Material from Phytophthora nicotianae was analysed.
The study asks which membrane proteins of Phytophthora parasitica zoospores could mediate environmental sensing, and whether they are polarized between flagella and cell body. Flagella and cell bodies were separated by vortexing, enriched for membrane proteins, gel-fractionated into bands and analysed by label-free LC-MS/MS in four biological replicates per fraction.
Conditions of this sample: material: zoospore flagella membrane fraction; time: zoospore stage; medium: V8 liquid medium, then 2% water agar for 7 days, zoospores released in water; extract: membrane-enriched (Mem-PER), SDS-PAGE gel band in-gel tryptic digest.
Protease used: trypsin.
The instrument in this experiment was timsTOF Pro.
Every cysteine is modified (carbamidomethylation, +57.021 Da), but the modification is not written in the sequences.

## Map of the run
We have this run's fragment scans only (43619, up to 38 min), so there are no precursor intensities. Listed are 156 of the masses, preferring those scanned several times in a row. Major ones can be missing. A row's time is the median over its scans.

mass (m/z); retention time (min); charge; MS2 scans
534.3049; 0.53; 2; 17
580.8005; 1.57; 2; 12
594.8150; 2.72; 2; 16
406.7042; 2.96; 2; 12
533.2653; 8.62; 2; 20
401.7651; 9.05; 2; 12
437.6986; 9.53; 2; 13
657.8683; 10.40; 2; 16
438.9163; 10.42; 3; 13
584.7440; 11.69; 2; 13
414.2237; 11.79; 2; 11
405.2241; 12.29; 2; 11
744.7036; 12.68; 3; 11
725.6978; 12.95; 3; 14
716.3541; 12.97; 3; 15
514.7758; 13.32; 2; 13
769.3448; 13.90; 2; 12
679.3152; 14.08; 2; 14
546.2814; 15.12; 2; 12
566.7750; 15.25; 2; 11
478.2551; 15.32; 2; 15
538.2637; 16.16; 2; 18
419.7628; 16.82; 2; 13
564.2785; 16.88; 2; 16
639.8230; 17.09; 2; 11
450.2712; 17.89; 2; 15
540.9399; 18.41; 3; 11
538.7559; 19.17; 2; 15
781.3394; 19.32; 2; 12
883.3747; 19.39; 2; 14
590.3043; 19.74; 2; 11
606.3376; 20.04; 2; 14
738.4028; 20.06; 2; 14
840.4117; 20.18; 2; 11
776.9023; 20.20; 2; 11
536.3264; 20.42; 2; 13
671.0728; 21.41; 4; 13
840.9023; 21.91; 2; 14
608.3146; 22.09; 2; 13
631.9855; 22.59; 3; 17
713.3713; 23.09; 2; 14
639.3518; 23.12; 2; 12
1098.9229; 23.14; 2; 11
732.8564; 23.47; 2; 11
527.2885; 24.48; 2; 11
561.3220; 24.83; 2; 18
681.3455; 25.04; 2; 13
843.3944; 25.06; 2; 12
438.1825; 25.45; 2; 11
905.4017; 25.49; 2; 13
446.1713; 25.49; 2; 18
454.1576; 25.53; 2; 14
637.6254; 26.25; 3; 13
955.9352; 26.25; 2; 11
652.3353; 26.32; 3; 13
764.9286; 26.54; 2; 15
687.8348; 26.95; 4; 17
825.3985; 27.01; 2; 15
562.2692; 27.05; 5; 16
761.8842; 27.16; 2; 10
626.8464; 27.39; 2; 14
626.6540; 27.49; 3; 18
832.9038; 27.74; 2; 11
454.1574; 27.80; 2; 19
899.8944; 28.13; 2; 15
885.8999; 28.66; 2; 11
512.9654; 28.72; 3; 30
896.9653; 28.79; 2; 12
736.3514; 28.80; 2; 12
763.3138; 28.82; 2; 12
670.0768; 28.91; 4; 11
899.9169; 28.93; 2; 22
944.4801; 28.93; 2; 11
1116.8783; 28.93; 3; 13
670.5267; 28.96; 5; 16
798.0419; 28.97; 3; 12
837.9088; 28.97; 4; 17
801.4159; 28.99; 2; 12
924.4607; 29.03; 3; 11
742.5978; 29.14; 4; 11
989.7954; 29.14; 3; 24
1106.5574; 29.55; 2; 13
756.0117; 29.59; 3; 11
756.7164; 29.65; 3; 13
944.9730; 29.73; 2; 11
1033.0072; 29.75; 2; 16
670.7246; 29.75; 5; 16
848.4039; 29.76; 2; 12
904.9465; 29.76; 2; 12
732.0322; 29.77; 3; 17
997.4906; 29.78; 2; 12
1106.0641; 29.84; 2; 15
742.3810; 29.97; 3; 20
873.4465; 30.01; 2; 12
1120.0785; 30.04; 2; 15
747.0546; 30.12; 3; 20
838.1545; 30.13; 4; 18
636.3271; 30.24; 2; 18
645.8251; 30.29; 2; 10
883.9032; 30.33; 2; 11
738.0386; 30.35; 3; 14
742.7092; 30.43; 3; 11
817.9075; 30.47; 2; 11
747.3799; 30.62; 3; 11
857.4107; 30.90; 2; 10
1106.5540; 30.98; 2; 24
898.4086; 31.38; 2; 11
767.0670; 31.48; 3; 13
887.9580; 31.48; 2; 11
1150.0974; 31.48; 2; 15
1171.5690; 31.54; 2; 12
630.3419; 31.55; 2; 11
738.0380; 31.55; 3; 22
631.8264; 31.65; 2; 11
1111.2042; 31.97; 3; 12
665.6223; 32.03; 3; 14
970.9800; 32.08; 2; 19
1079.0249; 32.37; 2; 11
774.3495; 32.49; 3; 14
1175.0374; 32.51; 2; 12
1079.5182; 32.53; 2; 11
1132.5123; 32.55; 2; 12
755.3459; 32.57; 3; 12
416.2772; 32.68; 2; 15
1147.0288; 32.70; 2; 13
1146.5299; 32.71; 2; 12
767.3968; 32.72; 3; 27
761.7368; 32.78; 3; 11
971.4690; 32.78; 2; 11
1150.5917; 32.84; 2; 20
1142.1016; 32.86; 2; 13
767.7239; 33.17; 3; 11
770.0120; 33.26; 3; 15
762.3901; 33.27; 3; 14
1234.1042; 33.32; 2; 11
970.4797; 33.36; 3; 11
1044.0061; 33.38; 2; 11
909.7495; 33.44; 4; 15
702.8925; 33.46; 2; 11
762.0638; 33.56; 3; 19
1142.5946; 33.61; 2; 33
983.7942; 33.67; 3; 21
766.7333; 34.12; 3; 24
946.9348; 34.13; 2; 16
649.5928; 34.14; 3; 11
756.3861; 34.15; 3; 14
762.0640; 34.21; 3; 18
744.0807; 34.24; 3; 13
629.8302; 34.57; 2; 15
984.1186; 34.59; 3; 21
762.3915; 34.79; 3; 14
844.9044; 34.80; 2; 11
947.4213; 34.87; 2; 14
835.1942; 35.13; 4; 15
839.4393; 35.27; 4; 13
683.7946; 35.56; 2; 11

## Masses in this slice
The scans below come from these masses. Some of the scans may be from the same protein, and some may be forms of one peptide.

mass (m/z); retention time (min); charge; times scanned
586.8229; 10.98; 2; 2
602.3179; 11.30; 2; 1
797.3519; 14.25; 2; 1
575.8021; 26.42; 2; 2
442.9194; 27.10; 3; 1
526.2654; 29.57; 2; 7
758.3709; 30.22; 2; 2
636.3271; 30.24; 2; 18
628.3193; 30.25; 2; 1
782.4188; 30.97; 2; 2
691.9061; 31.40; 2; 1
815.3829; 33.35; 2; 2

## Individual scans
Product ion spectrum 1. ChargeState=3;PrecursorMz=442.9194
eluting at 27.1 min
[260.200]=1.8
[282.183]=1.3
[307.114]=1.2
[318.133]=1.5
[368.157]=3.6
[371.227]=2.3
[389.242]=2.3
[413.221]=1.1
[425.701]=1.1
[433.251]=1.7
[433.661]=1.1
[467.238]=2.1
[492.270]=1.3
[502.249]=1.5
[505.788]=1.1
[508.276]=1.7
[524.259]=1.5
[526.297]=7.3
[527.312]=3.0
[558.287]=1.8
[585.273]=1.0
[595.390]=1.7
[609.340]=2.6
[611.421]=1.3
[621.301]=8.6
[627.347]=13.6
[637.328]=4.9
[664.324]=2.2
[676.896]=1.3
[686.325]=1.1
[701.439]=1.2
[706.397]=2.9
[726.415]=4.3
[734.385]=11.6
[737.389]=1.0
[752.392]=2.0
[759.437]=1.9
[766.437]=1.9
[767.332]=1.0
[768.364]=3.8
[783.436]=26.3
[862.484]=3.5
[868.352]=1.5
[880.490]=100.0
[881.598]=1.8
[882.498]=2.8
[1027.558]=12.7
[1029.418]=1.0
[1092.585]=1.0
Explained peaks:
- y(2) +LK, 260.20
- y(3) +E, 389.24
- y(4) +H, 526.30
- y(5) +T, 627.35
- y(6) +V, 726.42
- y(7) +G, 783.44
- y(8) +P, 880.49
- y(9) +F, 1027.56
- y(3)-H2O, 371.23
- y(5)-H2O, 609.34
- y(8)-H2O, 862.48
- b(3)-H2O, 282.18
- int. THE, 368.16
- int. PGVTHE, 621.30
Best candidate: VSLFPGVTHELK
Chance of being right: 0.99
Not ruled out: n/a
Source protein: Peptidase M28 domain-containing protein (L914_07647, W2NGH7)

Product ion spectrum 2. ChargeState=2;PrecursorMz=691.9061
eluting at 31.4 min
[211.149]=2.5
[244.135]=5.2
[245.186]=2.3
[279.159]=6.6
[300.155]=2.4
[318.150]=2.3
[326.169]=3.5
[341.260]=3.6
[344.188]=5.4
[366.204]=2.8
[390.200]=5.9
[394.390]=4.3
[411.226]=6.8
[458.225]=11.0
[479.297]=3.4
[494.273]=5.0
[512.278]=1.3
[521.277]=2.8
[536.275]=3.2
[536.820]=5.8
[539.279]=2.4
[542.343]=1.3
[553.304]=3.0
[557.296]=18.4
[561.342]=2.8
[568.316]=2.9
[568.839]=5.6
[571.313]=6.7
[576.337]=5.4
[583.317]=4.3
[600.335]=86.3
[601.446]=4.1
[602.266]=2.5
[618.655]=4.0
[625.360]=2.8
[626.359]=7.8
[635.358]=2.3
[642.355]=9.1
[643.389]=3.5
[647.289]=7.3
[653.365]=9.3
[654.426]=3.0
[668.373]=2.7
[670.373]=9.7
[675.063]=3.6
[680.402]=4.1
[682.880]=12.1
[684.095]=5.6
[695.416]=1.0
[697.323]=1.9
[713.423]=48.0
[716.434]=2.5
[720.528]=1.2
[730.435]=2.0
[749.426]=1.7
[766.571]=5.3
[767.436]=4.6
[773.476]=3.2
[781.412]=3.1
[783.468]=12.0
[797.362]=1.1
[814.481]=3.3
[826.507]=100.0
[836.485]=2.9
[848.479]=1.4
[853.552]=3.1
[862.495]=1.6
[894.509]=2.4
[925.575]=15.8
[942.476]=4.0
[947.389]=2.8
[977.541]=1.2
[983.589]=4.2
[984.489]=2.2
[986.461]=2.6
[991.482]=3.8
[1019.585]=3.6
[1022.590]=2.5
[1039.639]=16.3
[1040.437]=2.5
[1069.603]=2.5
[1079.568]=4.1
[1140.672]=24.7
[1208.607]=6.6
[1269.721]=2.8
Explained peaks:
- y(3) +NEK, 390.20
- y(5) +PL, 600.34
- y(6) +L, 713.42
- y(7) +L, 826.51
- y(8) +V, 925.58
- y(10) +TN, 1140.67
- y(11) +E, 1269.72
- y(11)²⁺, 635.36
- b(3) +LET, 344.19
- b(4) +N, 458.23
- b(5) +V, 557.30
- b(6) +L, 670.37
- b(7) +L, 783.47
- y(5)-NH3, 583.32
- y(6)-H2O, 695.42
- y(9)-NH3, 1022.59
- y(11)-H2O²⁺, 626.36
- b(3)-H2O, 326.17
- b(5)-H2O, 539.28
- b(8)-H2O, 862.50
Best candidate: LETNVLLPLNEK
Chance of being right: 0.99
Not ruled out: n/a
Source protein: Dynamin N-terminal domain-containing protein (L914_19174, W2HZ16)

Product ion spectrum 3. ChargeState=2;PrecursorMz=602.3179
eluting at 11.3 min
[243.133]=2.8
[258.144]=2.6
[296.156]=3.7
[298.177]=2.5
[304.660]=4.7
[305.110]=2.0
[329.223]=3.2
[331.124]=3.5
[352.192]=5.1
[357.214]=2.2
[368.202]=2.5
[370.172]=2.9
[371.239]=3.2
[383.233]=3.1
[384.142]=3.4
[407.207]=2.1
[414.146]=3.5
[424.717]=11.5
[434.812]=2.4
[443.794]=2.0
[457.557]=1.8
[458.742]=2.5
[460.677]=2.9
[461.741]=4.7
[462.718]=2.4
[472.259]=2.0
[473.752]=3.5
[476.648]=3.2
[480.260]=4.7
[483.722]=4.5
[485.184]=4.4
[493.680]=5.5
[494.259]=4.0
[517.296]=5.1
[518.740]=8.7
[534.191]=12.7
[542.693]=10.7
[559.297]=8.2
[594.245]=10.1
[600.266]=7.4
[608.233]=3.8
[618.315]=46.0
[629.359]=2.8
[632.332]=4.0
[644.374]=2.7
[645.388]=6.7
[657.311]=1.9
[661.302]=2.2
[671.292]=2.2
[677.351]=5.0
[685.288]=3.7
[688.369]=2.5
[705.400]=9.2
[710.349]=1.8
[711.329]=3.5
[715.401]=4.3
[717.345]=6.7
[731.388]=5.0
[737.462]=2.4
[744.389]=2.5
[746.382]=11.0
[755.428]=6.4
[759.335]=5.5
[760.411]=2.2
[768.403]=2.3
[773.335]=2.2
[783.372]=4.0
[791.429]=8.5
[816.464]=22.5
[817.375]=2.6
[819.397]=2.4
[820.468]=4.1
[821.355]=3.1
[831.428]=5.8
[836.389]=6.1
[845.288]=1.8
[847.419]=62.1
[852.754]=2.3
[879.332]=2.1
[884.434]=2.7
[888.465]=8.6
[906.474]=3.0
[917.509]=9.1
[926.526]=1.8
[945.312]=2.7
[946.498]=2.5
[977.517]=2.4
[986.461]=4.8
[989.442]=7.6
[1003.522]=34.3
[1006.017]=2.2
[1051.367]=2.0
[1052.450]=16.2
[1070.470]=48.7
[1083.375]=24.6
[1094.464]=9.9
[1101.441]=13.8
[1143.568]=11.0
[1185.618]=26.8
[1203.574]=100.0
Explained peaks:
- y(6), 618.32
- y(7) +Q, 746.38
- y(8) +T, 847.42
- y(9) +V, 946.50
- y(9)²⁺, 473.75
- y(10) +G, 1003.52
- b(3) +SLG, 258.14
- b(4) +V, 357.21
- y(10)-NH3, 986.46
- a(4), 329.22
Best candidate: SLGVTQPDGTTK
Chance of being right: 0.35
Not ruled out: n/a
Source protein: Type-2 histone deacetylase 2 (AM588_10007594, A0A0W8DCQ2), if the peptide is right

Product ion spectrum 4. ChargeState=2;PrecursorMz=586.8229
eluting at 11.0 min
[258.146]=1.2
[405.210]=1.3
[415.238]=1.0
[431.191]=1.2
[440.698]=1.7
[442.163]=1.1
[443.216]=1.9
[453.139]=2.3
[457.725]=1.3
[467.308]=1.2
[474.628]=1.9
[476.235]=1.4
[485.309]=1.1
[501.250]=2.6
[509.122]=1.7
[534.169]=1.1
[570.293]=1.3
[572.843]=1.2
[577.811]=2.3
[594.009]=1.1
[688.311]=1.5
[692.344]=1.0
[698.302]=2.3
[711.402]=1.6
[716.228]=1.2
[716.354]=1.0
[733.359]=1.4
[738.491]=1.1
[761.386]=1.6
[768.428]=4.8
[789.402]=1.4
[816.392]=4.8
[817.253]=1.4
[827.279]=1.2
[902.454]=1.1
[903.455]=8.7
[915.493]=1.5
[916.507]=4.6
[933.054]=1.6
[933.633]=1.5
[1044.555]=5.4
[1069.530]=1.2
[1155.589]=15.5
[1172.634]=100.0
Explained peaks:
- y(4), 485.31
- y(6) +PE, 711.40
- y(7) +G, 768.43
- y(8) +F, 915.49
- y(9) +E, 1044.56
- b(2) +KE, 258.15
- b(3) +F, 405.21
- b(7), 816.39
- precursor-H2O²⁺, 577.81
- precursor, 1172.63
Best candidate: KEFGPEQPLK
Chance of being right: 0.90
Not ruled out: n/a
Source protein: Adenosylhomocysteinase (AM588_10007575, A0A0W8DDS6)

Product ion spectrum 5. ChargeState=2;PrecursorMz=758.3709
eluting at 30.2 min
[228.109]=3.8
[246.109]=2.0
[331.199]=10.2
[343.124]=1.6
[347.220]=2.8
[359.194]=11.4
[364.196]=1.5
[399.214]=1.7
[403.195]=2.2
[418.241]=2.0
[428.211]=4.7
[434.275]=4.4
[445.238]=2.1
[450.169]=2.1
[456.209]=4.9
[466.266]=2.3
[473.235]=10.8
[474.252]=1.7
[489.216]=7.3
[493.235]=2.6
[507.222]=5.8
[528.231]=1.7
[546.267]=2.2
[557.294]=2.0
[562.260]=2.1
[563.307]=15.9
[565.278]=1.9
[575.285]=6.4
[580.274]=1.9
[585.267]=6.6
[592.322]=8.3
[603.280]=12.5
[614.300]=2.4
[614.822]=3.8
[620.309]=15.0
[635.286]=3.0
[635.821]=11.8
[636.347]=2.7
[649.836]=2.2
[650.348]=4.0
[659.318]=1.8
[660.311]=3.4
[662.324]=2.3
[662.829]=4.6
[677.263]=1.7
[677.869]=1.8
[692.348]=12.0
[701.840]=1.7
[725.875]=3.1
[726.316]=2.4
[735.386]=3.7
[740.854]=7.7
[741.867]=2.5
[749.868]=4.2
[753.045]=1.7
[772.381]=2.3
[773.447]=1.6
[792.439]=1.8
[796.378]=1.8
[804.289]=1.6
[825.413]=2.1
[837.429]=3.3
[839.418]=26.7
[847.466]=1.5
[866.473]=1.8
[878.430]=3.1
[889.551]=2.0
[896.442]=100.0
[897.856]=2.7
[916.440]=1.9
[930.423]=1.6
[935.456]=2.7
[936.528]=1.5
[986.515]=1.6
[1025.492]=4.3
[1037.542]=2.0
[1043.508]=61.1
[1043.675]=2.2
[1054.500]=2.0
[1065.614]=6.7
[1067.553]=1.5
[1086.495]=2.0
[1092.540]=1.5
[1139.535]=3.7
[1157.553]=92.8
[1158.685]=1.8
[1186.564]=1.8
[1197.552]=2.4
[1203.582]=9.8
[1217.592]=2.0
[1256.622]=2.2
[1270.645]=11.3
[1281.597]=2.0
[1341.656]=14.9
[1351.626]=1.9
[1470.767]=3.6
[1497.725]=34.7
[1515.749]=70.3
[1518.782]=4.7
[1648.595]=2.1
Explained peaks:
- y(5), 563.31
- y(6) +E, 692.35
- y(7) +F, 839.42
- y(8) +G, 896.44
- y(9) +F, 1043.51
- y(10) +N, 1157.55
- y(11) +I, 1270.65
- y(11)²⁺, 635.82
- b(3) +SSA, 246.11
- b(4) +I, 359.19
- b(5) +N, 473.24
- b(6) +F, 620.31
- y(8)-H2O, 878.43
- y(9)-H2O, 1025.49
- y(10)-H2O, 1139.54
- y(12)-NH3²⁺, 662.83
- b(5)-NH3, 456.21
- b(6)-NH3, 603.28
- b(7)-H2O, 659.32
- b(13)-H2O, 1351.63
- a(4), 331.20
- precursor-NH3²⁺, 749.87
Best candidate: SSAINFGFEESSIK
Chance of being right: 0.99
Not ruled out: n/a
Source protein: Peptidase M28 domain-containing protein (L914_07647, W2NGH7)

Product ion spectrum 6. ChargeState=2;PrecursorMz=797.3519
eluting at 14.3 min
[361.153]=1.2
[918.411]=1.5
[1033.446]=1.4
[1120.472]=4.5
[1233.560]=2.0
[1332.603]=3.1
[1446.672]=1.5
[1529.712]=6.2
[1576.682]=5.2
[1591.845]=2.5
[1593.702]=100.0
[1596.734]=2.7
Explained peaks:
- y(7), 918.41
- y(8) +D, 1033.45
- y(9) +S, 1120.47
- y(10) +I, 1233.56
- y(12) +NV, 1446.67
- b(3) +M[Oxidation]NV, 361.15
- precursor, 1593.70
Best candidate: M[Oxidation]NVISDQEHDFSR
Chance of being right: 0.90
Not ruled out: n/a
Source protein: Peptidase M28 domain-containing protein (L914_07647, W2NGH7)

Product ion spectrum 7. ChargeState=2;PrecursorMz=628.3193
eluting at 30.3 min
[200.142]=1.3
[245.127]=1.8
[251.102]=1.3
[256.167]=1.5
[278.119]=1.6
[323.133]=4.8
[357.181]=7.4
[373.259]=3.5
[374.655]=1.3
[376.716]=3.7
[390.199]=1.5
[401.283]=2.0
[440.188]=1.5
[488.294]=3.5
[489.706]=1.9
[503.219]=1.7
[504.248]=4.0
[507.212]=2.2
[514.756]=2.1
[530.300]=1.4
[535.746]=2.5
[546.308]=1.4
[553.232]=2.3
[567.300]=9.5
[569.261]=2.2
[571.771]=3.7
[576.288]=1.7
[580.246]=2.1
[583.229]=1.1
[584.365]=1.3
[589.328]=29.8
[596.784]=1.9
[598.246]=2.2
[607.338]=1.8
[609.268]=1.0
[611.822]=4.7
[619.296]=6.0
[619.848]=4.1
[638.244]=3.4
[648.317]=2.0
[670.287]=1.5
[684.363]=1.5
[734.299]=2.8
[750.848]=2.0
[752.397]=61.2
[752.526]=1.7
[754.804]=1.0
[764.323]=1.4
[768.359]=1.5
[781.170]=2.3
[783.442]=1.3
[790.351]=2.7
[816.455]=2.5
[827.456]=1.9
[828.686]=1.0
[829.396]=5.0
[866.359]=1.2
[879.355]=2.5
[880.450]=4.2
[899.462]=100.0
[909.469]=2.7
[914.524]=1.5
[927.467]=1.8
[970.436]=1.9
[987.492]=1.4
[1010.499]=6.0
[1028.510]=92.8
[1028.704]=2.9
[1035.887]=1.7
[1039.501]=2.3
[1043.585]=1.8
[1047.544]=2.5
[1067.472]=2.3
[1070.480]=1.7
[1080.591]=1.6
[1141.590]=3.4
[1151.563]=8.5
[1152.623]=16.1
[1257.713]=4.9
Explained peaks:
- y(3) +VVR, 373.26
- y(5) +TD, 589.33
- y(6) +Y, 752.40
- y(7) +F, 899.46
- y(8) +E, 1028.51
- y(8)²⁺, 514.76
- y(9) +L, 1141.59
- b(3) +NLE, 357.18
- b(4) +F, 504.25
- b(6) +YT, 768.36
- y(8)-H2O, 1010.50
- b(7)-NH3, 866.36
- a(2), 200.14
Best candidate: NLEFYTDVVR
Chance of being right: 0.99
Not ruled out: n/a
Source protein: Peptidase M28 domain-containing protein (L914_07647, W2NGH7)

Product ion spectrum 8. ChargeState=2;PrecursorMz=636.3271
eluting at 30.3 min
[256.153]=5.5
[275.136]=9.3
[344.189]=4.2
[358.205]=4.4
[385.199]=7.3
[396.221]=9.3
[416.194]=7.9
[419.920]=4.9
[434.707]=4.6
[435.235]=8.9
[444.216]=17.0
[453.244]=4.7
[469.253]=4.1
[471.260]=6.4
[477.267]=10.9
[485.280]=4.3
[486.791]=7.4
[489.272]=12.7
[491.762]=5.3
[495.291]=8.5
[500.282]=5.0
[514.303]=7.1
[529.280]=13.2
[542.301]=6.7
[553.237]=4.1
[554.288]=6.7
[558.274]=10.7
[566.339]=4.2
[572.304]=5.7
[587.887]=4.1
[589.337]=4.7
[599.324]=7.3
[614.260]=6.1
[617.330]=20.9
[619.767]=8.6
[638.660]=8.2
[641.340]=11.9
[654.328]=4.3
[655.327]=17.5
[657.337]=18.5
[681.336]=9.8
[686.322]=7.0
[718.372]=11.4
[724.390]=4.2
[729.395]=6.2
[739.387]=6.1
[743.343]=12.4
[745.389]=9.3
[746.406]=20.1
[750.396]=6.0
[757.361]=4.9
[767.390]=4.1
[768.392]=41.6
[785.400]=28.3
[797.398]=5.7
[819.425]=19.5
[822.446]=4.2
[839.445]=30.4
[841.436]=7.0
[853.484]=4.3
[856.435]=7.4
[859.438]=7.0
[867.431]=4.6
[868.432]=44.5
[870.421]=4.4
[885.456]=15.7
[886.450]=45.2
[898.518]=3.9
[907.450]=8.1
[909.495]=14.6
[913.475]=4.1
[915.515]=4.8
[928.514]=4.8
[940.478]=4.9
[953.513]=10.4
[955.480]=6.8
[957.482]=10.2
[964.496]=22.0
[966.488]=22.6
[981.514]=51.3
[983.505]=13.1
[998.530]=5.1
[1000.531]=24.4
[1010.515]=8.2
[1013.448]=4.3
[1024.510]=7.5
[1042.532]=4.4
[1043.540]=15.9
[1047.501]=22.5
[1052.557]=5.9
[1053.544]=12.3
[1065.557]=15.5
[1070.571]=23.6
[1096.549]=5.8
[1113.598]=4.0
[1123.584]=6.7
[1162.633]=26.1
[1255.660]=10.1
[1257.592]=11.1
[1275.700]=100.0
Explained peaks: none made
Best candidate: not identified

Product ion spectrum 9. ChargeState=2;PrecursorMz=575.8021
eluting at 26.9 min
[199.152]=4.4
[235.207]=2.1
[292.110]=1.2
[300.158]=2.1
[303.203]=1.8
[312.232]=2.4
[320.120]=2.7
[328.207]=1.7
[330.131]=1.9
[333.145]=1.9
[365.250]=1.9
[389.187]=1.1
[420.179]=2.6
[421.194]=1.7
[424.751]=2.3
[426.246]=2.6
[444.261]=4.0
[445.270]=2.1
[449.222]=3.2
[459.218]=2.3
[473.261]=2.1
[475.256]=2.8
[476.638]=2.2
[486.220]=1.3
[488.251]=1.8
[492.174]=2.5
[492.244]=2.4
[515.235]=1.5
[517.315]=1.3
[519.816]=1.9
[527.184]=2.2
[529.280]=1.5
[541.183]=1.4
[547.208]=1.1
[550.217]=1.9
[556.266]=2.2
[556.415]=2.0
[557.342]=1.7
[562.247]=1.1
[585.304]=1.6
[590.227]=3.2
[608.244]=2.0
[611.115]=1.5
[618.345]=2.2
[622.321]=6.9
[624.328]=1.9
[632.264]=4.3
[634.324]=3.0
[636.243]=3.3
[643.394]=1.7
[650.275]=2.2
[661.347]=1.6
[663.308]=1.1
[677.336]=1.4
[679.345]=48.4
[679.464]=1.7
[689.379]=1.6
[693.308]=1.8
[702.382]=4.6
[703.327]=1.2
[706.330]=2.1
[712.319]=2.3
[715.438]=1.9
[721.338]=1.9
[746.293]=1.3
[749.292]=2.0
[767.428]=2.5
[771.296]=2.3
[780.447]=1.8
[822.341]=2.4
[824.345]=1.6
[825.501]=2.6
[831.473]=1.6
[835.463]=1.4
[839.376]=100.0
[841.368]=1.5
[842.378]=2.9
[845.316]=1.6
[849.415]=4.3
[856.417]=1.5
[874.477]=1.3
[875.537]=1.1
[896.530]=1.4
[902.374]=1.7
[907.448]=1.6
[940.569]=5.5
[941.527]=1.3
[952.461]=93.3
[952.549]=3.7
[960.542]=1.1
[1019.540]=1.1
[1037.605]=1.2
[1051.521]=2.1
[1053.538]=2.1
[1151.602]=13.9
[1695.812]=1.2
Explained peaks:
- y(3) +VGK, 303.20
- y(5) +GD, 475.26
- y(6) +F, 622.32
- y(7) +G, 679.35
- y(8) +C, 839.38
- y(9) +I, 952.46
- y(10) +V, 1051.52
- b(3) +VVI, 312.23
- b(5) +CG, 529.28
- y(7)-H2O, 661.35
- y(8)-NH3, 822.34
Best candidate: VVICGFGDVGK
Chance of being right: 0.99
Not ruled out: n/a
Source protein: Adenosylhomocysteinase (AM588_10007575, A0A0W8DDS6)

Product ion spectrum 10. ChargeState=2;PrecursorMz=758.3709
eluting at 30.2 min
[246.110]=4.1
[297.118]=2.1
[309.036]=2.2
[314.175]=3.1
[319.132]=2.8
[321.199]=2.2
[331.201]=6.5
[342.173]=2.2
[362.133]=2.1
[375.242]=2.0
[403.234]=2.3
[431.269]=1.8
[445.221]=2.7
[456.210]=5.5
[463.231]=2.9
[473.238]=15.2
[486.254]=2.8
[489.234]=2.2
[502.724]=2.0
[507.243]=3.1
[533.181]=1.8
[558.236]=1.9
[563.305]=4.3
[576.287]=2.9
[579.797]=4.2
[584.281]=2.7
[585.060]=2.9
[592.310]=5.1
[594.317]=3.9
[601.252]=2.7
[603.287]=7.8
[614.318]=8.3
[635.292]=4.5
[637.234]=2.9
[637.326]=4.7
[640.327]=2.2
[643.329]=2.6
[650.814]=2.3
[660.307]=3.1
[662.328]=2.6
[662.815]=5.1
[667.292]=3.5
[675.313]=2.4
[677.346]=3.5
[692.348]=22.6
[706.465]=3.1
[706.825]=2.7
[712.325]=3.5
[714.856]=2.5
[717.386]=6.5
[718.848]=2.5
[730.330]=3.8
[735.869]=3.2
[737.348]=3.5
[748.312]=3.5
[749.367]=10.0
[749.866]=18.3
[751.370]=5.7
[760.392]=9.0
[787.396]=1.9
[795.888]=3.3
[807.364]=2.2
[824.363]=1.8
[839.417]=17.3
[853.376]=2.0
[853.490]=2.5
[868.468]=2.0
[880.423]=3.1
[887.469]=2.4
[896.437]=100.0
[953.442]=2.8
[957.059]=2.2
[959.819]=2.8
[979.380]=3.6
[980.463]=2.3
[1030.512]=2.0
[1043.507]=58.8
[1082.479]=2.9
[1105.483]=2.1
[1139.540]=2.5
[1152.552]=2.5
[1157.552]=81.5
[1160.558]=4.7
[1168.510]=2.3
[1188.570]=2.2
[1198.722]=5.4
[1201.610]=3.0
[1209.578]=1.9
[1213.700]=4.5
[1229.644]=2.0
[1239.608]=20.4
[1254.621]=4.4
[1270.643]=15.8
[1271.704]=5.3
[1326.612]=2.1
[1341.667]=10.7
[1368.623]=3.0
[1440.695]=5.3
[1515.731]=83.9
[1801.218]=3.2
The same precursor as scan 5 and at about the same time. Shared peaks include that scan's b(5), y(5), y(6), y(7), y(8), y(9), y(10) and y(11).
Explained peaks:
- y(5), 563.31
- y(6) +E, 692.35
- y(7) +F, 839.42
- y(8) +G, 896.44
- y(9) +F, 1043.51
- y(10) +N, 1157.55
- y(11) +I, 1270.64
- y(12) +A, 1341.67
- y(13)²⁺ +S, 714.86
- b(3) +SSA, 246.11
- b(5) +IN, 473.24
- b(9), 953.44
- b(10) +E, 1082.48
- y(6)-NH3, 675.31
- y(10)-H2O, 1139.54
- y(12)-H2O²⁺, 662.33
- b(5)-NH3, 456.21
- b(6)-NH3, 603.29
- b(7)-NH3, 660.31
- b(8)-NH3, 807.36
- precursor-H2O²⁺, 749.37
- precursor-NH3²⁺, 749.87
- precursor, 1515.73
Best candidate: SSAINFGFEESSIK
Chance of being right: 0.99
Not ruled out: n/a
Source protein: Peptidase M28 domain-containing protein (L914_07647, W2NGH7)

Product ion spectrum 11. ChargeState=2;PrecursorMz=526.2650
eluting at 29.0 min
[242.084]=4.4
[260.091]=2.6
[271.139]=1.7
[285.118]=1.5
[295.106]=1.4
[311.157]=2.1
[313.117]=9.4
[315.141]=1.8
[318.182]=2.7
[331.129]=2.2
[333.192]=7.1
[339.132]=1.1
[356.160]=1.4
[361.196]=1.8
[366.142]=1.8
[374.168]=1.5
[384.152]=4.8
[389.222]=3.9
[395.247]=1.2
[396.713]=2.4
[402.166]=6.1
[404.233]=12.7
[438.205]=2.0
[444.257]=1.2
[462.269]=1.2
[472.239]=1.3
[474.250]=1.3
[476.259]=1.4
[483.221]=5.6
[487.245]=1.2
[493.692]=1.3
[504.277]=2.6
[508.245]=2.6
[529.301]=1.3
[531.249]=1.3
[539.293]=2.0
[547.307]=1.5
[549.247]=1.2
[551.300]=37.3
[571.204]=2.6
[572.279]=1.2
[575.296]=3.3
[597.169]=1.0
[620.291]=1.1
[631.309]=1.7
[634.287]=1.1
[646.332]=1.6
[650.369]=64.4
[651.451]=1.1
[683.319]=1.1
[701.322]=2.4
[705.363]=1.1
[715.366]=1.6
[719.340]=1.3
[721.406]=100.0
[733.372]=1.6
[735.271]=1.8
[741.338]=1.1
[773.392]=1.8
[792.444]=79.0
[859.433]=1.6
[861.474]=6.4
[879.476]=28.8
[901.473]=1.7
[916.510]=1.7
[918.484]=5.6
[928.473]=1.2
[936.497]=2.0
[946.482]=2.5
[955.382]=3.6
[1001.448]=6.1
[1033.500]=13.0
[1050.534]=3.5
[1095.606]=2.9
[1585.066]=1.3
Explained peaks:
- y(2) +WK, 333.19
- y(3) +A, 404.23
- y(4) +F, 551.30
- y(5) +V, 650.37
- y(6) +A, 721.41
- y(7) +A, 792.44
- y(8) +S, 879.48
- y(9) +G, 936.50
- b(3) +DGS, 260.09
- b(4) +A, 331.13
- b(5) +A, 402.17
- b(8) +VFA, 719.34
- y(8)-H2O, 861.47
- y(9)-H2O, 918.48
- b(4)-H2O, 313.12
- b(5)-H2O, 384.15
- b(6)-H2O, 483.22
- b(8)-H2O, 701.32
- a(5), 374.17
- int. AVF, 318.18
- int. AAVF, 389.22
Best candidate: DGSAAVFAWK
Chance of being right: 0.99
Not ruled out: n/a
Source protein: Adenosylhomocysteinase (AM588_10007575, A0A0W8DDS6)

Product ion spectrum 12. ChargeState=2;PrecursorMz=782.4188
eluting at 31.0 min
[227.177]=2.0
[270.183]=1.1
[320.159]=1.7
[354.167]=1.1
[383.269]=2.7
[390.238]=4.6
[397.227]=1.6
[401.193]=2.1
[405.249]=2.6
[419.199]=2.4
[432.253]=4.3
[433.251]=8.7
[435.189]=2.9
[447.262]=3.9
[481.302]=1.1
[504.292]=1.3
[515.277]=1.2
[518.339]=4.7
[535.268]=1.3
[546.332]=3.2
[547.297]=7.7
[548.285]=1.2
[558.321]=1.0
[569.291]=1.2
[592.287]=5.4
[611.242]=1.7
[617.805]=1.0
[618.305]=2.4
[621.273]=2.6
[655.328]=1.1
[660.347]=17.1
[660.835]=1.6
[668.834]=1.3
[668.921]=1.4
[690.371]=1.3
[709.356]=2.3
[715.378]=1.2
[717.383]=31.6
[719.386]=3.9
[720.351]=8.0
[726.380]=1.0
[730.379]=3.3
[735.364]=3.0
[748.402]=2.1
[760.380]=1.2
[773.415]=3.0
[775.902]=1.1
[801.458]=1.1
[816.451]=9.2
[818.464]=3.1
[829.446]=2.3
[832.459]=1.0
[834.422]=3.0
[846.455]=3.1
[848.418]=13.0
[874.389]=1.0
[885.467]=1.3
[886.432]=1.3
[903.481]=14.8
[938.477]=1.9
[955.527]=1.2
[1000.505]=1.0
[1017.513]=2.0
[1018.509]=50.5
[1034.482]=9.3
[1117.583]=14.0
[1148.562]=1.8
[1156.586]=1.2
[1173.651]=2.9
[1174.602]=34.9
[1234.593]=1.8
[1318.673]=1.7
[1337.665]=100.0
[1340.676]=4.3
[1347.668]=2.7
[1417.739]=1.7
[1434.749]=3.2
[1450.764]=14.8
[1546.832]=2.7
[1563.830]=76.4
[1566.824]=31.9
Explained peaks:
- y(4), 432.25
- y(7) +GLD, 717.38
- y(8) +V, 816.45
- y(9) +S, 903.48
- y(10) +D, 1018.51
- y(11) +V, 1117.58
- y(12) +G, 1174.60
- y(13) +Y, 1337.67
- y(14) +L, 1450.76
- b(2) +IL, 227.18
- b(3) +Y, 390.24
- b(4) +G, 447.26
- b(5) +V, 546.33
- b(7) +DS, 748.40
- b(13), 1318.67
- b(14) +V, 1417.74
- y(9)-H2O, 885.47
- y(10)-H2O, 1000.51
- y(12)-H2O, 1156.59
- b(7)-H2O, 730.38
- b(8)-H2O, 829.45
- a(5), 518.34
- precursor-H2O²⁺, 773.42
- precursor, 1563.83
- int. VGL, 270.18
- int. YGVD, 435.19
Best candidate: ILYGVDSVGLDGEVK
Chance of being right: 0.99
Not ruled out: n/a
Source protein: EamA domain-containing protein (L914_00274, W2JVW3)
Another precursor seems to contribute: MSLSLWQQGTCVR/2 at m/z 783.38, with b(4) 419.20, y(4) 535.27, y(5) 592.29, y(6) 720.35

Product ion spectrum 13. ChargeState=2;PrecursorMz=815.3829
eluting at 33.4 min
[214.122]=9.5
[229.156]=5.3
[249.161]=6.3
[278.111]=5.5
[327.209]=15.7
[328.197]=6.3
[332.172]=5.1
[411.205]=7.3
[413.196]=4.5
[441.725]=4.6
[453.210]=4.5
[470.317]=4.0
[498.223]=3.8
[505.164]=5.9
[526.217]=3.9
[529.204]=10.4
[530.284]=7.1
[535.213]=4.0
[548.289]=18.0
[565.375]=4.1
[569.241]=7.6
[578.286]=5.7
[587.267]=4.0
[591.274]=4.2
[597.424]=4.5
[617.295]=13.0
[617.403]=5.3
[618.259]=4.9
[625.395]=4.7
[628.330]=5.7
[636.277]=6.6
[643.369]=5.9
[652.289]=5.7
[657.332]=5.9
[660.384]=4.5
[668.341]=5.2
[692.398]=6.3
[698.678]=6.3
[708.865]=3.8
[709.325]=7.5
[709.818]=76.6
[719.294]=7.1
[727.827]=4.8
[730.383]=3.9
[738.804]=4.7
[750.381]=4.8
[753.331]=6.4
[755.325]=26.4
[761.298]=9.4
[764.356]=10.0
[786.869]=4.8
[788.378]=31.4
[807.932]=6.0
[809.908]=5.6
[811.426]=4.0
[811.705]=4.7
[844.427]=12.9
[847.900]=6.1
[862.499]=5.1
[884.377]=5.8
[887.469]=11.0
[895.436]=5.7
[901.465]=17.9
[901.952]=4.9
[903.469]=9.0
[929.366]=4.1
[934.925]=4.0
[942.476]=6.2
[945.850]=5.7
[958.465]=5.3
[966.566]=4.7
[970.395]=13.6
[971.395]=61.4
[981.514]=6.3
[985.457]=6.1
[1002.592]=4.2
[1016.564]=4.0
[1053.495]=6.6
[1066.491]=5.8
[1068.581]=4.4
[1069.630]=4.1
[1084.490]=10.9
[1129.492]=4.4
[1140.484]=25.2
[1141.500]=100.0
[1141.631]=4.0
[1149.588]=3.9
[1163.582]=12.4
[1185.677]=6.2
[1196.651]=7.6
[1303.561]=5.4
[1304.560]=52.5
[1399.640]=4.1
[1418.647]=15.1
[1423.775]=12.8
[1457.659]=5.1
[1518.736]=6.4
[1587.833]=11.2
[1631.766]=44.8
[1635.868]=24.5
Explained peaks:
- y(3) +DYR, 453.21
- y(7), 970.40
- y(9) +GI, 1140.48
- y(10) +Y, 1303.56
- y(10)²⁺, 652.29
- b(2) +NV, 214.12
- b(3) +L, 327.21
- b(6) +YGI, 660.38
- y(11)-NH3, 1399.64
- b(7)-NH3, 730.38
Best candidate: NVLYGISEWDDYR
Chance of being right: 0.90
Not ruled out: n/a
Source protein: Peptidase M28 domain-containing protein (L914_07647, W2NGH7)

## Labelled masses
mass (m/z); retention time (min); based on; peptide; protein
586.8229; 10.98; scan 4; KEFGPEQPLK; Adenosylhomocysteinase (A0A0W8DDS6)
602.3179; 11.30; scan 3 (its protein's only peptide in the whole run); SLGVTQPDGTTK (only a guess); Type-2 histone deacetylase 2 (A0A0W8DCQ2), if the peptide is right (rests on one peptide)
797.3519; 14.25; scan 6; M[Oxidation]NVISDQEHDFSR; Peptidase M28 domain-containing protein (W2NGH7)
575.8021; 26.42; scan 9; VVICGFGDVGK; Adenosylhomocysteinase (A0A0W8DDS6)
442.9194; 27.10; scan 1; VSLFPGVTHELK; Peptidase M28 domain-containing protein (W2NGH7)
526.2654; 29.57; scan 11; DGSAAVFAWK; Adenosylhomocysteinase (A0A0W8DDS6)
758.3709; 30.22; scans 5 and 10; SSAINFGFEESSIK; Peptidase M28 domain-containing protein (W2NGH7)
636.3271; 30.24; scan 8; unknown; -
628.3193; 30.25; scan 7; NLEFYTDVVR; Peptidase M28 domain-containing protein (W2NGH7)
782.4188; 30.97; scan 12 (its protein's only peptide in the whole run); ILYGVDSVGLDGEVK; EamA domain-containing protein (W2JVW3) (rests on one peptide)
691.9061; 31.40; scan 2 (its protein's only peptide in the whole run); LETNVLLPLNEK; Dynamin N-terminal domain-containing protein (W2HZ16) (rests on one peptide)
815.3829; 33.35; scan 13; NVLYGISEWDDYR; Peptidase M28 domain-containing protein (W2NGH7)

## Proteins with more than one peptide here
- Scans 1, 5, 6, 7, 10 and 13: 5 peptides of Peptidase M28 domain-containing protein (L914_07647, W2NGH7). These scans cover residues 118-127, 143-156, 771-783 and 812-836 of its 868 residues.
- Scans 4, 9 and 11: 3 peptides of Adenosylhomocysteinase (AM588_10007575, A0A0W8DDS6). These scans cover residues 37-46, 95-104 and 263-273 of its 498 residues.